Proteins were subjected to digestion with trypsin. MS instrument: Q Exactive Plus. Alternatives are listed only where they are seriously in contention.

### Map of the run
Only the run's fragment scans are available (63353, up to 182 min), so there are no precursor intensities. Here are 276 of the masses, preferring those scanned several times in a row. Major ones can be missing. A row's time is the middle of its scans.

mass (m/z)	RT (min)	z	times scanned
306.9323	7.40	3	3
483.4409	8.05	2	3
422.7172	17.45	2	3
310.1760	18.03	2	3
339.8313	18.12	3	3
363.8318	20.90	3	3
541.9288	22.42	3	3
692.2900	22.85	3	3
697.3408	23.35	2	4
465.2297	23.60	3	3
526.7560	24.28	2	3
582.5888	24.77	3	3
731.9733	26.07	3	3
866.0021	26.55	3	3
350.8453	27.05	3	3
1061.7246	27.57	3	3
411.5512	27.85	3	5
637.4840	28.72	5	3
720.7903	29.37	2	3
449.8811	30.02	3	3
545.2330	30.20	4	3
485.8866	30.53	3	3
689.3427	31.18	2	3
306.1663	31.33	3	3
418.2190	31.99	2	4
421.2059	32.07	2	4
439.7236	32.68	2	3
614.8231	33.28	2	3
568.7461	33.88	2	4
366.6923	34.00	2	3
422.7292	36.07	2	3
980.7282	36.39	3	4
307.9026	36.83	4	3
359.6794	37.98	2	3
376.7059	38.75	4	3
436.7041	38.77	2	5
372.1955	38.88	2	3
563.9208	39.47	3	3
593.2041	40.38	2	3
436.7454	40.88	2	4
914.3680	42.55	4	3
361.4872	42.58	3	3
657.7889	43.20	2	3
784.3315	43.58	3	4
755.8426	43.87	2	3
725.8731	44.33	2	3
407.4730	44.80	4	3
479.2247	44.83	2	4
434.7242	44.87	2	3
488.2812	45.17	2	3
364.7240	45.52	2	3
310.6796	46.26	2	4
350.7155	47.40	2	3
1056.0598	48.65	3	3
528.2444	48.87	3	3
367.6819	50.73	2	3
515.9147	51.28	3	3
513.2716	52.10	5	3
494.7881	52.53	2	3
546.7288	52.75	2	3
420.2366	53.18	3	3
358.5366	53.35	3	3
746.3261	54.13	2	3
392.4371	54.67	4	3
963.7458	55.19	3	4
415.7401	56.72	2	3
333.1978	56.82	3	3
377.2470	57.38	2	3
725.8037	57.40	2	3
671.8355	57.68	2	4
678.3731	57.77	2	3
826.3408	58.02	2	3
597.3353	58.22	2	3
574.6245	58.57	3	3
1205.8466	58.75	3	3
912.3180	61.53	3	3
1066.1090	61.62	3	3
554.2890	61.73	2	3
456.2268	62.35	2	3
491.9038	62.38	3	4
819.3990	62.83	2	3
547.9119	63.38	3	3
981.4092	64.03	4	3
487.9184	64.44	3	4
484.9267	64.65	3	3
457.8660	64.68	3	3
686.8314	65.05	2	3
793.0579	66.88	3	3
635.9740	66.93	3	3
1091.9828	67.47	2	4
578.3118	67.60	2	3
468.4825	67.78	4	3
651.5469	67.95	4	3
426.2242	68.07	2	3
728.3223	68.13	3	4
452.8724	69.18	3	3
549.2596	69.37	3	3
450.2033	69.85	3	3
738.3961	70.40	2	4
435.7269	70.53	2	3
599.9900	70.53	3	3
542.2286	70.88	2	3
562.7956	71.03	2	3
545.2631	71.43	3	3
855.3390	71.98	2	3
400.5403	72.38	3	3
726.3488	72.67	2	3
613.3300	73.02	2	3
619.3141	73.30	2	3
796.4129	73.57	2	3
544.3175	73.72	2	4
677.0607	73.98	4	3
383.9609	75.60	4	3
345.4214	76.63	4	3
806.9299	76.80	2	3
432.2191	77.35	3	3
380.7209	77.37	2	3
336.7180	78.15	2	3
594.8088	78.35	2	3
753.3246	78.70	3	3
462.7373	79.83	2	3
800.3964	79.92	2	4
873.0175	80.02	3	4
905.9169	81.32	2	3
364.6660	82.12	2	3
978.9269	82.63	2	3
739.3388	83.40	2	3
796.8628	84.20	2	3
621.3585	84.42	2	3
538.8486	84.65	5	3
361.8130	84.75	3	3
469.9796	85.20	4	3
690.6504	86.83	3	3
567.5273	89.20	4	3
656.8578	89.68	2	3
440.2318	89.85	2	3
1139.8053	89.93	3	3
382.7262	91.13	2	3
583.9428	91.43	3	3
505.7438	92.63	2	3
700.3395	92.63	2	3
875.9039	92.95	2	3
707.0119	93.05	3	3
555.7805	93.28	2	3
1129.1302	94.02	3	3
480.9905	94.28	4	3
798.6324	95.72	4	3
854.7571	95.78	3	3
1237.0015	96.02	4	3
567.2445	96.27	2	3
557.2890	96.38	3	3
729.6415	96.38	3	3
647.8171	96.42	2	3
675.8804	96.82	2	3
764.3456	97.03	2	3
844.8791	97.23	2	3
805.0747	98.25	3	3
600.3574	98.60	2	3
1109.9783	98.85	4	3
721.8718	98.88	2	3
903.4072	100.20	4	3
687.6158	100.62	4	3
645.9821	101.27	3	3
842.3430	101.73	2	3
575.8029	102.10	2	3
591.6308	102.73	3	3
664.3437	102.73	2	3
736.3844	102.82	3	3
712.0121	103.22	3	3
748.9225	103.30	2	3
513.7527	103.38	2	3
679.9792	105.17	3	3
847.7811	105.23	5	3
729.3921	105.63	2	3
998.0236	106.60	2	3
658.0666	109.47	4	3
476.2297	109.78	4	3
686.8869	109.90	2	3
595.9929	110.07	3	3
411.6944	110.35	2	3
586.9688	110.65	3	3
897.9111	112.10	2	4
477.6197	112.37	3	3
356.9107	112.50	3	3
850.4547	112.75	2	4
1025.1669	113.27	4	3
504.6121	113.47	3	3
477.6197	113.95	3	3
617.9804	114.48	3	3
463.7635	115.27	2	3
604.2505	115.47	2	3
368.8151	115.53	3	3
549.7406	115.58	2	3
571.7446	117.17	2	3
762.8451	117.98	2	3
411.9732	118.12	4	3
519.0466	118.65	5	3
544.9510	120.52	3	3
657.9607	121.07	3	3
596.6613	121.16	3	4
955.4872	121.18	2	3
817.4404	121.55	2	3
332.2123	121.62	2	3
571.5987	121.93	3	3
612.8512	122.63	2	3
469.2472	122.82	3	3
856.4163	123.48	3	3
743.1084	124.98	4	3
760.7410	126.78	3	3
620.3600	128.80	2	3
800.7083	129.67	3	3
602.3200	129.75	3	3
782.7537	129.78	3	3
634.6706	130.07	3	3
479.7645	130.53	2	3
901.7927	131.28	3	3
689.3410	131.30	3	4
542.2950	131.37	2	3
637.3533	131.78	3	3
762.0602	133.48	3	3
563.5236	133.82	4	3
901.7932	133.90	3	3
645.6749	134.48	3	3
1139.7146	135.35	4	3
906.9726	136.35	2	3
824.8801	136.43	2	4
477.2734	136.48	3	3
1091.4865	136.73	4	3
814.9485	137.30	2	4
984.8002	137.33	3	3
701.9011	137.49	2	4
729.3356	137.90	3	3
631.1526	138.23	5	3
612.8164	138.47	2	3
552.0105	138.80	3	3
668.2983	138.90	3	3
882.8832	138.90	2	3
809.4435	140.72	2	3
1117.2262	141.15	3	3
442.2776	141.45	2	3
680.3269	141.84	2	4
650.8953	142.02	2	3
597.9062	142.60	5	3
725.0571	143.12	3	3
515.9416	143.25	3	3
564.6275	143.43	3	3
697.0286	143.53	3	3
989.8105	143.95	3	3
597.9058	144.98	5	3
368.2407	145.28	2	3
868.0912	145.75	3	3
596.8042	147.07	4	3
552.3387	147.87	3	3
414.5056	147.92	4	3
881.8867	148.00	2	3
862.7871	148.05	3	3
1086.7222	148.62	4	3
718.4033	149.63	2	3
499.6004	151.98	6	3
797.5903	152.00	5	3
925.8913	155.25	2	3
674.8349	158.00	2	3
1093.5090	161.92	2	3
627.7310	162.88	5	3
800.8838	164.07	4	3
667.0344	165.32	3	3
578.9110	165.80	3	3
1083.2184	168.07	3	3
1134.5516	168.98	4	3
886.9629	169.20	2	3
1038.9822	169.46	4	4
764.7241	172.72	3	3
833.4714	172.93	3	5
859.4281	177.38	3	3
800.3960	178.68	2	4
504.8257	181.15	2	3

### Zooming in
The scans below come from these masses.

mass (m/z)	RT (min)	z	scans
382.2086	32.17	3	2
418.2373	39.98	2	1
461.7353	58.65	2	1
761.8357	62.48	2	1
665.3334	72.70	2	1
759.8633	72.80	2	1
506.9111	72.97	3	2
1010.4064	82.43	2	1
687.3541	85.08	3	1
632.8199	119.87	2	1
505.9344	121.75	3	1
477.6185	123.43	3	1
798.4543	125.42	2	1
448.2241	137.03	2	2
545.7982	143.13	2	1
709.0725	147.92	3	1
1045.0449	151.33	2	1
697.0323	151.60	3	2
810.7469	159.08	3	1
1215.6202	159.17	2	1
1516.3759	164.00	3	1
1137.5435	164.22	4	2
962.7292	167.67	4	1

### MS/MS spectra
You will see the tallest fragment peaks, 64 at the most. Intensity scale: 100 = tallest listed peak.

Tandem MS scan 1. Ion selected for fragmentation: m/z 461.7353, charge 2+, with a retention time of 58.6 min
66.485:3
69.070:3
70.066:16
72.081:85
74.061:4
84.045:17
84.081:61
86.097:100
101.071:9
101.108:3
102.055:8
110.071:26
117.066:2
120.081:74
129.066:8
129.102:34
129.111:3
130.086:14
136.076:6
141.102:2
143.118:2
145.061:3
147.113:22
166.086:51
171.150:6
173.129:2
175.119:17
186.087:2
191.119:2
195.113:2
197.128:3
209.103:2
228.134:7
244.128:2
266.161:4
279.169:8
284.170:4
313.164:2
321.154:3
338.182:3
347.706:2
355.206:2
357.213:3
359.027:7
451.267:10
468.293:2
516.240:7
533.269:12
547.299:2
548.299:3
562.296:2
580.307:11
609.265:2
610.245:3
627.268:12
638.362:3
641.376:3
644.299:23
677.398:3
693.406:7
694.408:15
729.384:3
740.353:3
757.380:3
Ion assignments: y1 = 166.086; y2 = 279.169; b2 = 244.128; b5 = 516.240; b6 = 644.299; b7 = 757.380; b6-17 = 627.268; b7-17 = 740.353; a1 = 101.108; a7 = 729.384; immonium T = 74.061; immonium Q-17 = 84.045; immonium K-17 = 84.081; immonium L/I = 86.097; immonium Q = 101.071; immonium F = 120.081
Possible identities:
1) KDNTGQIF - 90%

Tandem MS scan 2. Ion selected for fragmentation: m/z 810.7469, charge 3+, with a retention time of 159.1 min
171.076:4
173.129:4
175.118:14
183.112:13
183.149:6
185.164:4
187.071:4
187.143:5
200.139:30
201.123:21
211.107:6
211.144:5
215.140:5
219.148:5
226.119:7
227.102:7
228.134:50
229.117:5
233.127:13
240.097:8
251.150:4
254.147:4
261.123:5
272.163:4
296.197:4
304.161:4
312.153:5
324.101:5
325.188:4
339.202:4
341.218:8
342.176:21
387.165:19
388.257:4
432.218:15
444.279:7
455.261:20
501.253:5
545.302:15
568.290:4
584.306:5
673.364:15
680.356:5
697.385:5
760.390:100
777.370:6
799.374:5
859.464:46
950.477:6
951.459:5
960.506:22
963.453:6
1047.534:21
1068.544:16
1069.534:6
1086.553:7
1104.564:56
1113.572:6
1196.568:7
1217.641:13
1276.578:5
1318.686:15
Ion assignments: y1 = 175.118; y2 = 304.161; y3 = 432.218; y4 = 545.302; y5 = 673.364; y6 = 760.390; y7 = 859.464; y8 = 960.506; y9 = 1047.534; y10 = 1104.564; y11 = 1217.641; y12 = 1318.686; b2 = 228.134; b3 = 342.176; b4 = 455.261; b6 = 697.385; y10-18 = 1086.553; b2-17 = 211.107; b6-17 = 680.356; b10-17 = 1196.568; a2 = 200.139; internal-TV-28 = 173.129; internal-TV-18 = 183.112; internal-TL-28 = 187.143; internal-TV = 201.123; internal-TL = 215.140; internal-LNL = 341.218
Possible identities:
1) NLNLLENWDTLGSTVSQLQER - 99%

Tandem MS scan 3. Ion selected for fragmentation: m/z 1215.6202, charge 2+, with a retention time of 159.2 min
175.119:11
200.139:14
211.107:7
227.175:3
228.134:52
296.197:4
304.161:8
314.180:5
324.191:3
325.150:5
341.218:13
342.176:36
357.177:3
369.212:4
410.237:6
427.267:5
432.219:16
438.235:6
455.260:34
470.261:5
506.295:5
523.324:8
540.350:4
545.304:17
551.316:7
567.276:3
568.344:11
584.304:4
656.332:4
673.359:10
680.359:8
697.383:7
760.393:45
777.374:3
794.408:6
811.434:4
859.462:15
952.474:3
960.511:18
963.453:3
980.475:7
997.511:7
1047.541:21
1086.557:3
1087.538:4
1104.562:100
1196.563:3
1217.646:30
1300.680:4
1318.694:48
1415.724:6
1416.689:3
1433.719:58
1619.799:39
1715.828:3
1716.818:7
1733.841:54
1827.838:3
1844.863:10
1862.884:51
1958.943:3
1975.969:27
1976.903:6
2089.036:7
Same neutral mass as scan 2, at another charge and at about the same time. Shared peaks include that scan's y5, y6, y7, y8, y9, y10, y11 and y12.
Ion assignments: y1 = 175.119; y2 = 304.161; y3 = 432.219; y4 = 545.304; y5 = 673.359; y6 = 760.393; y7 = 859.462; y8 = 960.511; y9 = 1047.541; y10 = 1104.562; y11 = 1217.646; y12 = 1318.694; y13 = 1433.719; y14 = 1619.799; y15 = 1733.841; y16 = 1862.884; y17 = 1975.969; y18 = 2089.036; b2 = 228.134; b3 = 342.176; b4 = 455.260; b5 = 568.344; b6 = 697.383; b7 = 811.434; b8 = 997.511; y5-17 = 656.332; y10-18 = 1086.557; y10-17 = 1087.538; y12-18 = 1300.680; y13-17 = 1416.689; y15-18 = 1715.828; y15-17 = 1716.818; y16-18 = 1844.863; y17-17 = 1958.943; b2-17 = 211.107; b3-17 = 325.150; b4-17 = 438.235; b5-17 = 551.316; b6-17 = 680.359; b7-17 = 794.408; b8-17 = 980.475; b10-17 = 1196.563; a2 = 200.139; a3 = 314.180; a4 = 427.267; a5 = 540.350; internal-LL = 227.175; internal-LNL = 341.218; internal-LEN = 357.177; internal-NLLE = 470.261
Possible identities:
1) NLNLLENWDTLGSTVSQLQER - 99%

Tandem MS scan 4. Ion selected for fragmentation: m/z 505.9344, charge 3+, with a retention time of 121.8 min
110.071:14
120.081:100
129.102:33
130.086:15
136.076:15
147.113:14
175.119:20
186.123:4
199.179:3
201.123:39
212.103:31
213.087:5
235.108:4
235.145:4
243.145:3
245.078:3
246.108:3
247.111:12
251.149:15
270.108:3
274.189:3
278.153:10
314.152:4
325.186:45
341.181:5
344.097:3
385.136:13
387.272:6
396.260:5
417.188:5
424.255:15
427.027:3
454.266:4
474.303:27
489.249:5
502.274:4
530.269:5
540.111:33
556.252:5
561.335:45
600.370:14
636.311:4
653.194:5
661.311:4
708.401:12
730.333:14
Ion assignments: y1 = 175.119; y2 = 274.189; y3 = 387.272; y4 = 474.303; y5 = 561.335; y6 = 708.401; b2 = 212.103; b3 = 325.186; b4 = 424.255; a4 = 396.260; internal-SL = 201.123; internal-PD = 213.087; internal-FS = 235.108; internal-PDG = 270.108; internal-PDGD = 385.136; immonium F = 120.081
Possible identities:
1) PNIVPDGDFSSLVR - 90%

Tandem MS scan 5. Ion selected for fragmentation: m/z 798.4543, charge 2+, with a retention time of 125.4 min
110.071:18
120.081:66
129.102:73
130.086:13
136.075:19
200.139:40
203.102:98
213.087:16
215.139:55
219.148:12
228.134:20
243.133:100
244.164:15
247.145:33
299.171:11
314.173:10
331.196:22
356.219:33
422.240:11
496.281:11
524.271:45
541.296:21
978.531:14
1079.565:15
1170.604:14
Ion assignments: y2 = 203.102; y3 = 331.196; b2 = 243.133; b3 = 356.219; b5 = 541.296; y3-17 = 314.173; b5-17 = 524.271; a2 = 215.139; internal-AK = 200.139; internal-NI = 228.134; internal-LAN = 299.171
Possible identities:
1) LELANIQAELVAKPS - 90%

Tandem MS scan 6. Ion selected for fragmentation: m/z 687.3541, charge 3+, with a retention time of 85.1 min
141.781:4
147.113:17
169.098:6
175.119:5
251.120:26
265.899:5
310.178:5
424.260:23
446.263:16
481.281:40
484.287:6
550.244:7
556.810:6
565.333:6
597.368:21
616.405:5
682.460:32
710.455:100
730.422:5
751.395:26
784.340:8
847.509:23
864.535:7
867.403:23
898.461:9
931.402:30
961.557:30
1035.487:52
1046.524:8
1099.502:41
Ion assignments: y1 = 147.113; y7 = 784.340; y8 = 931.402; y10 = 1099.502; y10(2+) = 550.244; b4 = 484.287; b5 = 597.368; b6 = 710.455; b7 = 847.509; b7(2+) = 424.260; b8 = 961.557; b8(2+) = 481.281; b10(2+) = 565.333; y8-64 = 867.403; y10-64 = 1035.487; b10-17(2+) = 556.810; a6 = 682.460; internal-PA = 169.098
Possible identities:
1) VRVELLHNPAFC[+57.0215]SM[+15.9949]ATAK - 90%

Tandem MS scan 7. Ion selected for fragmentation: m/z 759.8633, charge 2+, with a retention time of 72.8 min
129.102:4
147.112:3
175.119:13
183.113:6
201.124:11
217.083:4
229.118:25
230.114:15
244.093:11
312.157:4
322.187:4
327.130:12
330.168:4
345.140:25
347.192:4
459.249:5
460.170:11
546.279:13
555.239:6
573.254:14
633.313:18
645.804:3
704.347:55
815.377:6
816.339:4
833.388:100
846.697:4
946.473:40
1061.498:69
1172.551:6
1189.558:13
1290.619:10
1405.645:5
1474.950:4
Ion assignments: y1 = 175.119; y2 = 322.187; y3 = 459.249; y4 = 546.279; y5 = 633.313; y6 = 704.347; y7 = 833.388; y8 = 946.473; y9 = 1061.498; y10 = 1189.558; y11 = 1290.619; y11(2+) = 645.804; y12 = 1405.645; b2 = 229.118; b3 = 330.168; b5 = 573.254; b7 = 815.377; y10-17 = 1172.551; b3-18 = 312.157; b5-18 = 555.239; a2 = 201.124; internal-DT = 217.083; internal-TQ = 230.114; internal-QD = 244.093; internal-DTQ-18 = 327.130; internal-DTQ = 345.140; internal-DTQD = 460.170
Possible identities:
1) IDTQDIEASSHFR - 99%

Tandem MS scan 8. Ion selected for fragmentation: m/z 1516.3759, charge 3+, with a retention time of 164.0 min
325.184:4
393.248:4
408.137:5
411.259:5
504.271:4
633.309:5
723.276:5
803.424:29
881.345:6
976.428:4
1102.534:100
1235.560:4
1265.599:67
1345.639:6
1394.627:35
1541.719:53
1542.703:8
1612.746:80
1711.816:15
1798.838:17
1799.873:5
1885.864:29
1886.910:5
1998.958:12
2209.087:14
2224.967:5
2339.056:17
Ion assignments: y4 = 504.271; y5 = 633.309; y7 = 803.424; y10 = 1102.534; y11 = 1265.599; y12 = 1394.627; y13 = 1541.719; y14 = 1612.746; y15 = 1711.816; y16 = 1798.838; y17 = 1885.864; y18 = 1998.958; y20 = 2209.087; b6 = 723.276; b8 = 881.345; b11 = 1235.560; b19 = 2224.967; b20 = 2339.056; b9-18 = 976.428; b12-18 = 1345.639; internal-NPL = 325.184; internal-YED = 408.137; internal-PLLS = 411.259
Possible identities:
1) IYEDSDSALQLQDFYHEVANPLLSSVAFEYPSDAVEEVTR - 90%

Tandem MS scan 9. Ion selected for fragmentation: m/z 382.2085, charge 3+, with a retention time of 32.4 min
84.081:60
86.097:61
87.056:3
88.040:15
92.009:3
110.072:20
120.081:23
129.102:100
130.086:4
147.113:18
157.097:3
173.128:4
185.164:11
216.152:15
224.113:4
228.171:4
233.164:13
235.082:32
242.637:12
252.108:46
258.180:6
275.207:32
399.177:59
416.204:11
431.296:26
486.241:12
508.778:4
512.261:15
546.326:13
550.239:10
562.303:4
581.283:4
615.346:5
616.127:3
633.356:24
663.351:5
Ion assignments: y1 = 147.113; y2 = 275.207; y4 = 431.296; y4(2+) = 216.152; y5 = 546.326; y6 = 633.356; b2 = 252.108; b3 = 399.177; b4 = 512.261; y1-18 = 129.102; y1-17 = 130.086; y2-17 = 258.180; y6-18 = 615.346; b2-17 = 235.082; b5-18 = 581.283; a1 = 87.056; a2 = 224.113; internal-GV = 157.097; internal-VK = 228.171; immonium K-17 = 84.081; immonium L/I = 86.097; immonium D = 88.040; immonium H = 110.072; immonium F = 120.081
Possible identities:
1) NHFISDGVKK - 99%

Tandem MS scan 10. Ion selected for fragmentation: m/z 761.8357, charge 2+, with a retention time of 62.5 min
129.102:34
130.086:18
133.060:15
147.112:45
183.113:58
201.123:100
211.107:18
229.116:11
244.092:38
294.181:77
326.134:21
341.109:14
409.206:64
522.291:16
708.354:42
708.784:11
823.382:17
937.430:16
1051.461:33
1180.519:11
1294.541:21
Ion assignments: y1 = 147.112; y2 = 294.181; y3 = 409.206; y4 = 522.291; y6 = 708.354; y7 = 823.382; y8 = 937.430; y9 = 1051.461; y11 = 1294.541; b2 = 229.116; y1-18 = 129.102; y1-17 = 130.086; b2-18 = 211.107; b3-18 = 326.134; a2 = 201.123; internal-DQ = 244.092
Possible identities:
1) EVDQNNDGEIDFK - 99%

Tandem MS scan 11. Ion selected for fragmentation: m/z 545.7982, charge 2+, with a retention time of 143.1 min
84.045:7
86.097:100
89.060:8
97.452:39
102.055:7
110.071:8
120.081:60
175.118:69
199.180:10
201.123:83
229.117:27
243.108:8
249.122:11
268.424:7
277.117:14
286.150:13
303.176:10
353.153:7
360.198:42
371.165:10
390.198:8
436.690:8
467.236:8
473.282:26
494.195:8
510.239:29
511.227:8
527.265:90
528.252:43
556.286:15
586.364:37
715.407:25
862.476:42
Ion assignments: y1 = 175.118; y3 = 303.176; y4 = 360.198; y5 = 473.282; y6 = 586.364; y7 = 715.407; y8 = 862.476; b2 = 229.117; y3-17 = 286.150; a2 = 201.123; internal-FE-28 = 249.122; internal-FE = 277.117; immonium E-18 = 84.045; immonium L/I = 86.097; immonium E = 102.055; immonium F = 120.081
Possible identities:
1) DIFELIGGAR - 99%

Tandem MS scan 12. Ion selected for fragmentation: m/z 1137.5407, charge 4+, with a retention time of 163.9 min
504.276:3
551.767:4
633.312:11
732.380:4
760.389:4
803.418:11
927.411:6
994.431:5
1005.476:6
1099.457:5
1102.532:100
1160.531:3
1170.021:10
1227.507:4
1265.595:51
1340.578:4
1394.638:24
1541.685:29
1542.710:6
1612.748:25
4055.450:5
The same neutral mass as scan 8, in a different charge state and at about the same time. Shared peaks include that scan's y4, y5, y7, y10, y11, y12, y13 and y14.
Ion assignments: y4 = 504.276; y5 = 633.312; y6 = 732.380; y7 = 803.418; y9 = 1005.476; y10 = 1102.532; y10(2+) = 551.767; y11 = 1265.595; y12 = 1394.638; y13 = 1541.685; y14 = 1612.748; b9 = 994.431; b20(2+) = 1170.021
Possible identities:
1) IYEDSDSALQLQDFYHEVANPLLSSVAFEYPSDAVEEVTR - 90%

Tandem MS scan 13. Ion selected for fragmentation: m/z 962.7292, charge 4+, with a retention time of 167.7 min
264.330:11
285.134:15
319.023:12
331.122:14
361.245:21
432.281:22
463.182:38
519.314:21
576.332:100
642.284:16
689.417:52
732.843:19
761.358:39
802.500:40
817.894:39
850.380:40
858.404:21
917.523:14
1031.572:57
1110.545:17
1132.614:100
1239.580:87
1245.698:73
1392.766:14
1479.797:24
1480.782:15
Ion assignments: y3 = 361.245; y4 = 432.281; y5 = 519.314; y6 = 576.332; y7 = 689.417; y8 = 802.500; y9 = 917.523; y10 = 1031.572; y11 = 1132.614; y12 = 1245.698; y13 = 1392.766; y14 = 1479.797; b2 = 285.134; b5 = 642.284; b7 = 850.380; b9 = 1110.545; b10 = 1239.580; b12(2+) = 732.843; b13(2+) = 761.358; b14(2+) = 817.894; internal-TND = 331.122; internal-SM[+15.9949]LD = 463.182
Possible identities:
1) HFEIDAHIFEPQGISM[+15.9949]LDAEASFITNDLLGSALTK picked at isotope +1 - 99%

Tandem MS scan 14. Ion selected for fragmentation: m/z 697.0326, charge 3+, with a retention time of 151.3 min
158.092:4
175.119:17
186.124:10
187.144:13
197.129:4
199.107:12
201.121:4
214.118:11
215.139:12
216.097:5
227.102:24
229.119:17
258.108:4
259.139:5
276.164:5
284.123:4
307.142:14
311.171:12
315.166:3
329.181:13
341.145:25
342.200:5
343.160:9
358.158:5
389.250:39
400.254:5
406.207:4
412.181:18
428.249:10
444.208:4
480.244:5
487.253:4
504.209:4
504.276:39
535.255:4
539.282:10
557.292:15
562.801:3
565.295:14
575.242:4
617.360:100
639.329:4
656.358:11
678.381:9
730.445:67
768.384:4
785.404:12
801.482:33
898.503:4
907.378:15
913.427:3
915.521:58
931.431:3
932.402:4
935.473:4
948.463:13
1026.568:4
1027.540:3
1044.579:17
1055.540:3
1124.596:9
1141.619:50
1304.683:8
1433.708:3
Ion assignments: y1 = 175.119; y2 = 276.164; y3 = 389.250; y4 = 504.276; y5 = 617.360; y6 = 730.445; y7 = 801.482; y8 = 915.521; y10 = 1141.619; y11 = 1304.683; b2 = 215.139; b3 = 329.181; b4 = 428.249; b5 = 557.292; b6 = 656.358; b7 = 785.404; b8 = 948.463; y1-17 = 158.092; y2-17 = 259.139; y3-18(2+) = 186.124; y4-17 = 487.253; y8-17 = 898.503; y9-17 = 1027.540; y10-17 = 1124.596; y10-17(2+) = 562.801; b2-18 = 197.129; b3-18 = 311.171; b5-18 = 539.282; b6-17 = 639.329; b7-17 = 768.384; b8-17 = 931.431; a2 = 187.144; a4 = 400.254; internal-PE-28 = 199.107; internal-VE-28 = 201.121; internal-NV = 214.118; internal-TN = 216.097; internal-PE = 227.102; internal-VE = 229.119; internal-TNV = 315.166; internal-PEN = 341.145; internal-ILD = 342.200; internal-NVE = 343.160; internal-EVE = 358.158; internal-PENA = 412.181; internal-TNVE = 444.208; internal-YPEN = 504.209
Possible identities:
1) LTNVEVEYPENAILDLTR - 99%

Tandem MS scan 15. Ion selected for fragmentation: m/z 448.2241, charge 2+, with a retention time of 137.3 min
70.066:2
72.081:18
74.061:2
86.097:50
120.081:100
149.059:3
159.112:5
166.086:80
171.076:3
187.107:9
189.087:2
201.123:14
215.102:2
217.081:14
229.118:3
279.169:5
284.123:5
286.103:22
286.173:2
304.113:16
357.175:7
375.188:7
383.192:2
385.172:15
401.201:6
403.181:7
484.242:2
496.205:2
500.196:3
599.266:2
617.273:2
Ion assignments: y1 = 166.086; y2 = 279.169; b2 = 217.081; b3 = 304.113; b4 = 403.181; b6 = 617.273; b3-18 = 286.103; b4-18 = 385.172; b5-18 = 484.242; b6-18 = 599.266; a1 = 74.061; a2 = 189.087; a4 = 375.188; internal-SV-28 = 159.112; internal-SV = 187.107; internal-DL-28 = 201.123; internal-VD = 215.102; internal-DL = 229.118; internal-SVV = 286.173; internal-DSVV = 401.201; immonium V = 72.081; immonium L/I = 86.097; immonium F = 120.081
Possible identities:
1) TDSVVDLF - 98%

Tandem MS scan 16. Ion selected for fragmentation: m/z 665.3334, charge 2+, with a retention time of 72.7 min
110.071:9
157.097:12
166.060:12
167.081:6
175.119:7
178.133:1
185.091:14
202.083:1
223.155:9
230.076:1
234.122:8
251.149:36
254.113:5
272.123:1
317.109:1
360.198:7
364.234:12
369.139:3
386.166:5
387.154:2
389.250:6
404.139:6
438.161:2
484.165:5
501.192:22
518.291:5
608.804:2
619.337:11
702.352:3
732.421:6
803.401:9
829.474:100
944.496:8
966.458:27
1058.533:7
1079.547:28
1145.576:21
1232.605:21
Ion assignments: y1 = 175.119; y3 = 389.250; y4 = 518.291; y5 = 619.337; y6 = 732.421; y7 = 829.474; y8 = 944.496; y9 = 1058.533; y10 = 1145.576; y11 = 1232.605; b2 = 185.091; b3 = 272.123; b4 = 386.166; b5 = 501.192; b2-18 = 167.081; b3-18 = 254.113; b4-17 = 369.139; b5-17 = 484.165; a2 = 157.097; internal-SN = 202.083; internal-ND = 230.076; internal-SND = 317.109; internal-SSND = 404.139
Possible identities:
1) PSSNDPLTETIR - 99%

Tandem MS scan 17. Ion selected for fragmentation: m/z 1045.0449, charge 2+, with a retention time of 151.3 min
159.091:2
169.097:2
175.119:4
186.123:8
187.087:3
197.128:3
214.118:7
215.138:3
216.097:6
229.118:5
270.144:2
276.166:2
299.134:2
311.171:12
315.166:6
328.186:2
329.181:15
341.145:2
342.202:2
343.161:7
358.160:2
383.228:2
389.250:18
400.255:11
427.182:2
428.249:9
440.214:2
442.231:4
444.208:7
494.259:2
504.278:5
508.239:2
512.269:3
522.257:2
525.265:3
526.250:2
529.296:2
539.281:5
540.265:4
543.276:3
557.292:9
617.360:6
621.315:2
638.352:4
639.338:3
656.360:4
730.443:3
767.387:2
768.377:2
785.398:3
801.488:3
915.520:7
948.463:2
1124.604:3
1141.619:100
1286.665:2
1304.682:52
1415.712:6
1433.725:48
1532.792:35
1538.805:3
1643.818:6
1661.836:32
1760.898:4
The same neutral mass as scan 14, in a different charge state and at about the same time. The peaks in common include scan 14's y3, y4, y5, y6, y7, y8, y10 and y11.
Ion assignments: y1 = 175.119; y2 = 276.166; y3 = 389.250; y4 = 504.278; y5 = 617.360; y6 = 730.443; y7 = 801.488; y8 = 915.520; y10 = 1141.619; y11 = 1304.682; y12 = 1433.725; y13 = 1532.792; y14 = 1661.836; y15 = 1760.898; b2 = 215.138; b3 = 329.181; b4 = 428.249; b5 = 557.292; b6 = 656.360; b7 = 785.398; b8 = 948.463; y11-18 = 1286.665; y12-18 = 1415.712; y14-18 = 1643.818; b2-18 = 197.128; b3-18 = 311.171; b5-18 = 539.281; b5-17 = 540.265; b6-18 = 638.352; b6-17 = 639.338; b7-18 = 767.387; b7-17 = 768.377; a4 = 400.255; a5 = 529.296; internal-NV-28 = 186.123; internal-NV = 214.118; internal-TN = 216.097; internal-VE = 229.118; internal-TNV = 315.166; internal-VEV = 328.186; internal-PEN = 341.145; internal-ILD = 342.202; internal-NVE = 343.161; internal-EVE = 358.160; internal-NVEV = 442.231; internal-TNVE = 444.208; internal-PENAI = 525.265
Possible identities:
1) LTNVEVEYPENAILDLTR - 99%

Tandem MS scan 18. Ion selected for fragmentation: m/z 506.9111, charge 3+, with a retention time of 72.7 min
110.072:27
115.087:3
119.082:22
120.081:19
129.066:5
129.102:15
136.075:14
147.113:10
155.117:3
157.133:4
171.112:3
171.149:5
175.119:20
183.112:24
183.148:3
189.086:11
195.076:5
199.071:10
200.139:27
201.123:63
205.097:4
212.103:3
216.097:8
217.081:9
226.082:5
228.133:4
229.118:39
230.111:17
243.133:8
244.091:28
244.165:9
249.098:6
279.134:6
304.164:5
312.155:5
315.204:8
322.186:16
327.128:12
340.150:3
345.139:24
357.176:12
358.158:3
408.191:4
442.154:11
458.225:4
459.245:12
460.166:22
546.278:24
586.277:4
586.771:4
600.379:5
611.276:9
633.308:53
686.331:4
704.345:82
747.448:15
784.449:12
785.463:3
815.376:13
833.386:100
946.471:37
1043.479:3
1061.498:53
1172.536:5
The same neutral mass as scan 7, at another charge and at about the same time. Recurring here: that scan's y2, y3, y4, y5, y6, y7, y8 and y9.
Ion assignments: y1 = 175.119; y2 = 322.186; y3 = 459.245; y4 = 546.278; y5 = 633.308; y6 = 704.345; y7 = 833.386; y8 = 946.471; y9 = 1061.498; b2 = 229.118; b4 = 458.225; b6 = 686.331; b7 = 815.376; y7-18(2+) = 408.191; y9-18 = 1043.479; y10-17 = 1172.536; y10-18(2+) = 586.277; y10-17(2+) = 586.771; b3-18 = 312.155; a2 = 201.123; internal-DT-28 = 189.086; internal-DT-18 = 199.071; internal-TQ-18 = 212.103; internal-QD-28 = 216.097; internal-DT = 217.081; internal-TQ = 230.111; internal-IE = 243.133; internal-QD = 244.091; internal-DTQ-18 = 327.128; internal-DIE-18 = 340.150; internal-DTQ = 345.139; internal-QDI = 357.176; internal-DIE = 358.158; internal-DTQD = 460.166; immonium H = 110.072; immonium F = 120.081
Possible identities:
1) IDTQDIEASSHFR - 99%

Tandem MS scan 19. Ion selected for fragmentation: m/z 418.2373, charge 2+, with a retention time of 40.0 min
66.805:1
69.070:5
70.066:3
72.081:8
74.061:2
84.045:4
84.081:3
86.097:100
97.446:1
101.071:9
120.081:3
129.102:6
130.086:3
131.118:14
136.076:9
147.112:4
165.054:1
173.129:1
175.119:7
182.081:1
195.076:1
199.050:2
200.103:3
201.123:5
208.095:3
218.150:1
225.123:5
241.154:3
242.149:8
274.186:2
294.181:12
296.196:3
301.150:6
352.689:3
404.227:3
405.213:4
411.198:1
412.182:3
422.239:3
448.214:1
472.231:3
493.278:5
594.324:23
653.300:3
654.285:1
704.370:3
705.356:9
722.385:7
Ion assignments: y1 = 147.112; y2 = 294.181; y3 = 422.239; y4 = 493.278; y5 = 594.324; y6 = 722.385; b2 = 242.149; y1-18 = 129.102; y1-17 = 130.086; y3-18 = 404.227; y3-17 = 405.213; y6-18 = 704.370; y6-17 = 705.356; y6-18(2+) = 352.689; b2-17 = 225.123; internal-AQ = 200.103; internal-QTA = 301.150; immonium T = 74.061; immonium Q-17 = 84.045; immonium K-17 = 84.081; immonium L/I = 86.097; immonium Q = 101.071; immonium F = 120.081
Possible identities:
1) IQTAQFK - 99%

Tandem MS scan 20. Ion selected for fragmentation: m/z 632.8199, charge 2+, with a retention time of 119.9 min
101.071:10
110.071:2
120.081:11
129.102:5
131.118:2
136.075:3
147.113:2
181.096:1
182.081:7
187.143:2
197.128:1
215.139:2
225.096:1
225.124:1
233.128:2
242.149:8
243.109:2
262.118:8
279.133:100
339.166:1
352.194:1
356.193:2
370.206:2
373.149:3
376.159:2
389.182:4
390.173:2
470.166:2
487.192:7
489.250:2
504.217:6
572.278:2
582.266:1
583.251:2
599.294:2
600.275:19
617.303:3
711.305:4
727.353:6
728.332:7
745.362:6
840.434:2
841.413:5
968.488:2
Ion assignments: y1 = 182.081; y2 = 279.133; b2 = 243.109; b3 = 390.173; b4 = 504.217; b5 = 617.303; b6 = 745.362; y3-18 = 389.182; b2-18 = 225.096; b3-17 = 373.149; b4-17 = 487.192; b5-18 = 599.294; b5-17 = 600.275; b6-18 = 727.353; b6-17 = 728.332; b7-18 = 840.434; b7-17 = 841.413; b8-18 = 968.488; a1 = 101.071; internal-LQ = 242.149; internal-NF = 262.118; internal-NLQ = 356.193; internal-QLQ = 370.206; internal-NFN = 376.159; immonium F = 120.081; immonium Y = 136.075
Possible identities:
1) QNFNLQLQPY - 99%

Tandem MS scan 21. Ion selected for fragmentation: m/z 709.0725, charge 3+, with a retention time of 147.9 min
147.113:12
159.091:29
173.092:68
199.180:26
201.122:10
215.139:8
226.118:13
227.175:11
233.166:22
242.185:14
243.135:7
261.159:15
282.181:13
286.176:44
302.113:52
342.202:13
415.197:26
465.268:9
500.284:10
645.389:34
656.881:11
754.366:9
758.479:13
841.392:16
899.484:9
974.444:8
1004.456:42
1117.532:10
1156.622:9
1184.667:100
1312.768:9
Ion assignments: y1 = 147.113; y6 = 645.389; y7 = 758.479; y11 = 1184.667; y12 = 1312.768; y12(2+) = 656.881; b2 = 173.092; b3 = 286.176; internal-LL-28 = 199.180; internal-TV = 201.122; internal-LL = 227.175; internal-LK = 242.185; internal-DW = 302.113; internal-LLD = 342.202; internal-LDW = 415.197; immonium W = 159.091
Possible identities:
1) TALLDWLKPNSQLGIQTVK - 90%

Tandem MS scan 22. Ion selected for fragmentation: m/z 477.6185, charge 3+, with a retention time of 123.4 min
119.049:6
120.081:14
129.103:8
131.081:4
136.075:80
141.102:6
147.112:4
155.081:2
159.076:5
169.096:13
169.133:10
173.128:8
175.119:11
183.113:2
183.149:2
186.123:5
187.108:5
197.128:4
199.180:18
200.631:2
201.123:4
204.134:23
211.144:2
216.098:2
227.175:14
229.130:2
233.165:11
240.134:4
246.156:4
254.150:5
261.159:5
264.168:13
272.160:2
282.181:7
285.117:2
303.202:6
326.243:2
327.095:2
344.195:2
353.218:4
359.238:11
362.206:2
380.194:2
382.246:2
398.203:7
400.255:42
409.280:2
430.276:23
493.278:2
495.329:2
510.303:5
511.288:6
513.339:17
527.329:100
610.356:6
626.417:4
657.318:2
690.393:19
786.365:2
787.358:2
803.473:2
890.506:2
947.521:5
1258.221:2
Ion assignments: y1 = 175.119; y2 = 246.156; y3 = 359.238; y4 = 430.276; y5 = 527.329; y5(2+) = 264.168; y6 = 690.393; y7 = 803.473; y8 = 890.506; y9 = 947.521; b2 = 227.175; b3 = 326.243; y2-17 = 229.130; y5-17 = 510.303; b7-18 = 610.356; a2 = 199.180; internal-SA-28 = 131.081; internal-PA-28 = 141.102; internal-SA = 159.076; internal-PA = 169.096; internal-SL-28 = 173.128; internal-SL-18 = 183.113; internal-VS = 187.108; internal-SL = 201.123; internal-SAG = 216.098; internal-PAI = 282.181; internal-PAIA = 353.218; immonium Y = 136.075
Possible identities:
1) LLVSAGSLYPAIAR - 99%
Another precursor seems to contribute: IFTVDNNLLPVGK, 3+, precursor 477.27. Ions: y1 = 147.112; y2 = 204.134; b2 = 261.159; y3 = 303.202; b3 = 362.206; y4 = 400.255; y5 = 513.339; y6 = 626.417

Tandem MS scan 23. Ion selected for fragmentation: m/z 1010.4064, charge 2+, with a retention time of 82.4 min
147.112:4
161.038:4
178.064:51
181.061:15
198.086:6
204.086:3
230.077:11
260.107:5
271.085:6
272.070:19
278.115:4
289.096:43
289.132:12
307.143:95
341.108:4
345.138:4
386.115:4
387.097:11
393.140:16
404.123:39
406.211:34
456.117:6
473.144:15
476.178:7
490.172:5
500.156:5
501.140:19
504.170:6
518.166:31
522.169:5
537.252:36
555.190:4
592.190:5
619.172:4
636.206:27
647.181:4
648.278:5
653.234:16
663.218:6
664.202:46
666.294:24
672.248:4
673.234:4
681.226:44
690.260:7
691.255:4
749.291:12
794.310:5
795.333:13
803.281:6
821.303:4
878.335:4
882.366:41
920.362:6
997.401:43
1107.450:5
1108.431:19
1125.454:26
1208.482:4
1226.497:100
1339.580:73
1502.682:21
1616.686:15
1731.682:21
Ion assignments: y1 = 147.112; y2 = 307.143; y3 = 406.211; y4 = 537.252; y5 = 666.294; y6 = 795.333; y7 = 882.366; y8 = 997.401; y9 = 1125.454; y10 = 1226.497; y11 = 1339.580; y13 = 1616.686; b2 = 289.096; b3 = 404.123; b4 = 518.166; b5 = 681.226; b6 = 794.310; y2-18 = 289.132; y5-18 = 648.278; y9-18 = 1107.450; y9-17 = 1108.431; y10-18 = 1208.482; b2-18 = 271.085; b2-17 = 272.070; b3-18 = 386.115; b3-17 = 387.097; b4-18 = 500.156; b4-17 = 501.140; b5-18 = 663.218; b5-17 = 664.202; b7-17 = 878.335; a4 = 490.172; a5 = 653.234; internal-DN = 230.077; internal-VC[+57.0215] = 260.107; internal-NY = 278.115; internal-TQD = 345.138; internal-DNY = 393.140
Possible identities:
1) C[+57.0215]QDNYLTQDSEEMVC[+57.0215]K - 99%

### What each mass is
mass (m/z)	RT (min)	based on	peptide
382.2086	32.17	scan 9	NHFISDGVKK
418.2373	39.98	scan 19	IQTAQFK
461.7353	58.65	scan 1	KDNTGQIF
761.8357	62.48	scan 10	EVDQNNDGEIDFK
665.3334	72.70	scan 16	PSSNDPLTETIR
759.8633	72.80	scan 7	IDTQDIEASSHFR
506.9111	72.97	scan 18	IDTQDIEASSHFR
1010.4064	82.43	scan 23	C[+57.0215]QDNYLTQDSEEMVC[+57.0215]K
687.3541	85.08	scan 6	VRVELLHNPAFC[+57.0215]SM[+15.9949]ATAK
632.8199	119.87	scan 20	QNFNLQLQPY
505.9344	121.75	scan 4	PNIVPDGDFSSLVR
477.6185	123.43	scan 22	LLVSAGSLYPAIAR
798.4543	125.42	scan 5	LELANIQAELVAKPS
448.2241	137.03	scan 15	TDSVVDLF
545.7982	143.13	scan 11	DIFELIGGAR
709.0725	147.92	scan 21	TALLDWLKPNSQLGIQTVK
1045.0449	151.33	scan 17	LTNVEVEYPENAILDLTR
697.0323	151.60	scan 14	LTNVEVEYPENAILDLTR
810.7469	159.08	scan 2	NLNLLENWDTLGSTVSQLQER
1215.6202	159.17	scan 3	NLNLLENWDTLGSTVSQLQER
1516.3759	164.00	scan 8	IYEDSDSALQLQDFYHEVANPLLSSVAFEYPSDAVEEVTR
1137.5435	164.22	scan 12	IYEDSDSALQLQDFYHEVANPLLSSVAFEYPSDAVEEVTR
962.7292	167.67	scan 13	HFEIDAHIFEPQGISM[+15.9949]LDAEASFITNDLLGSALTK picked at isotope +1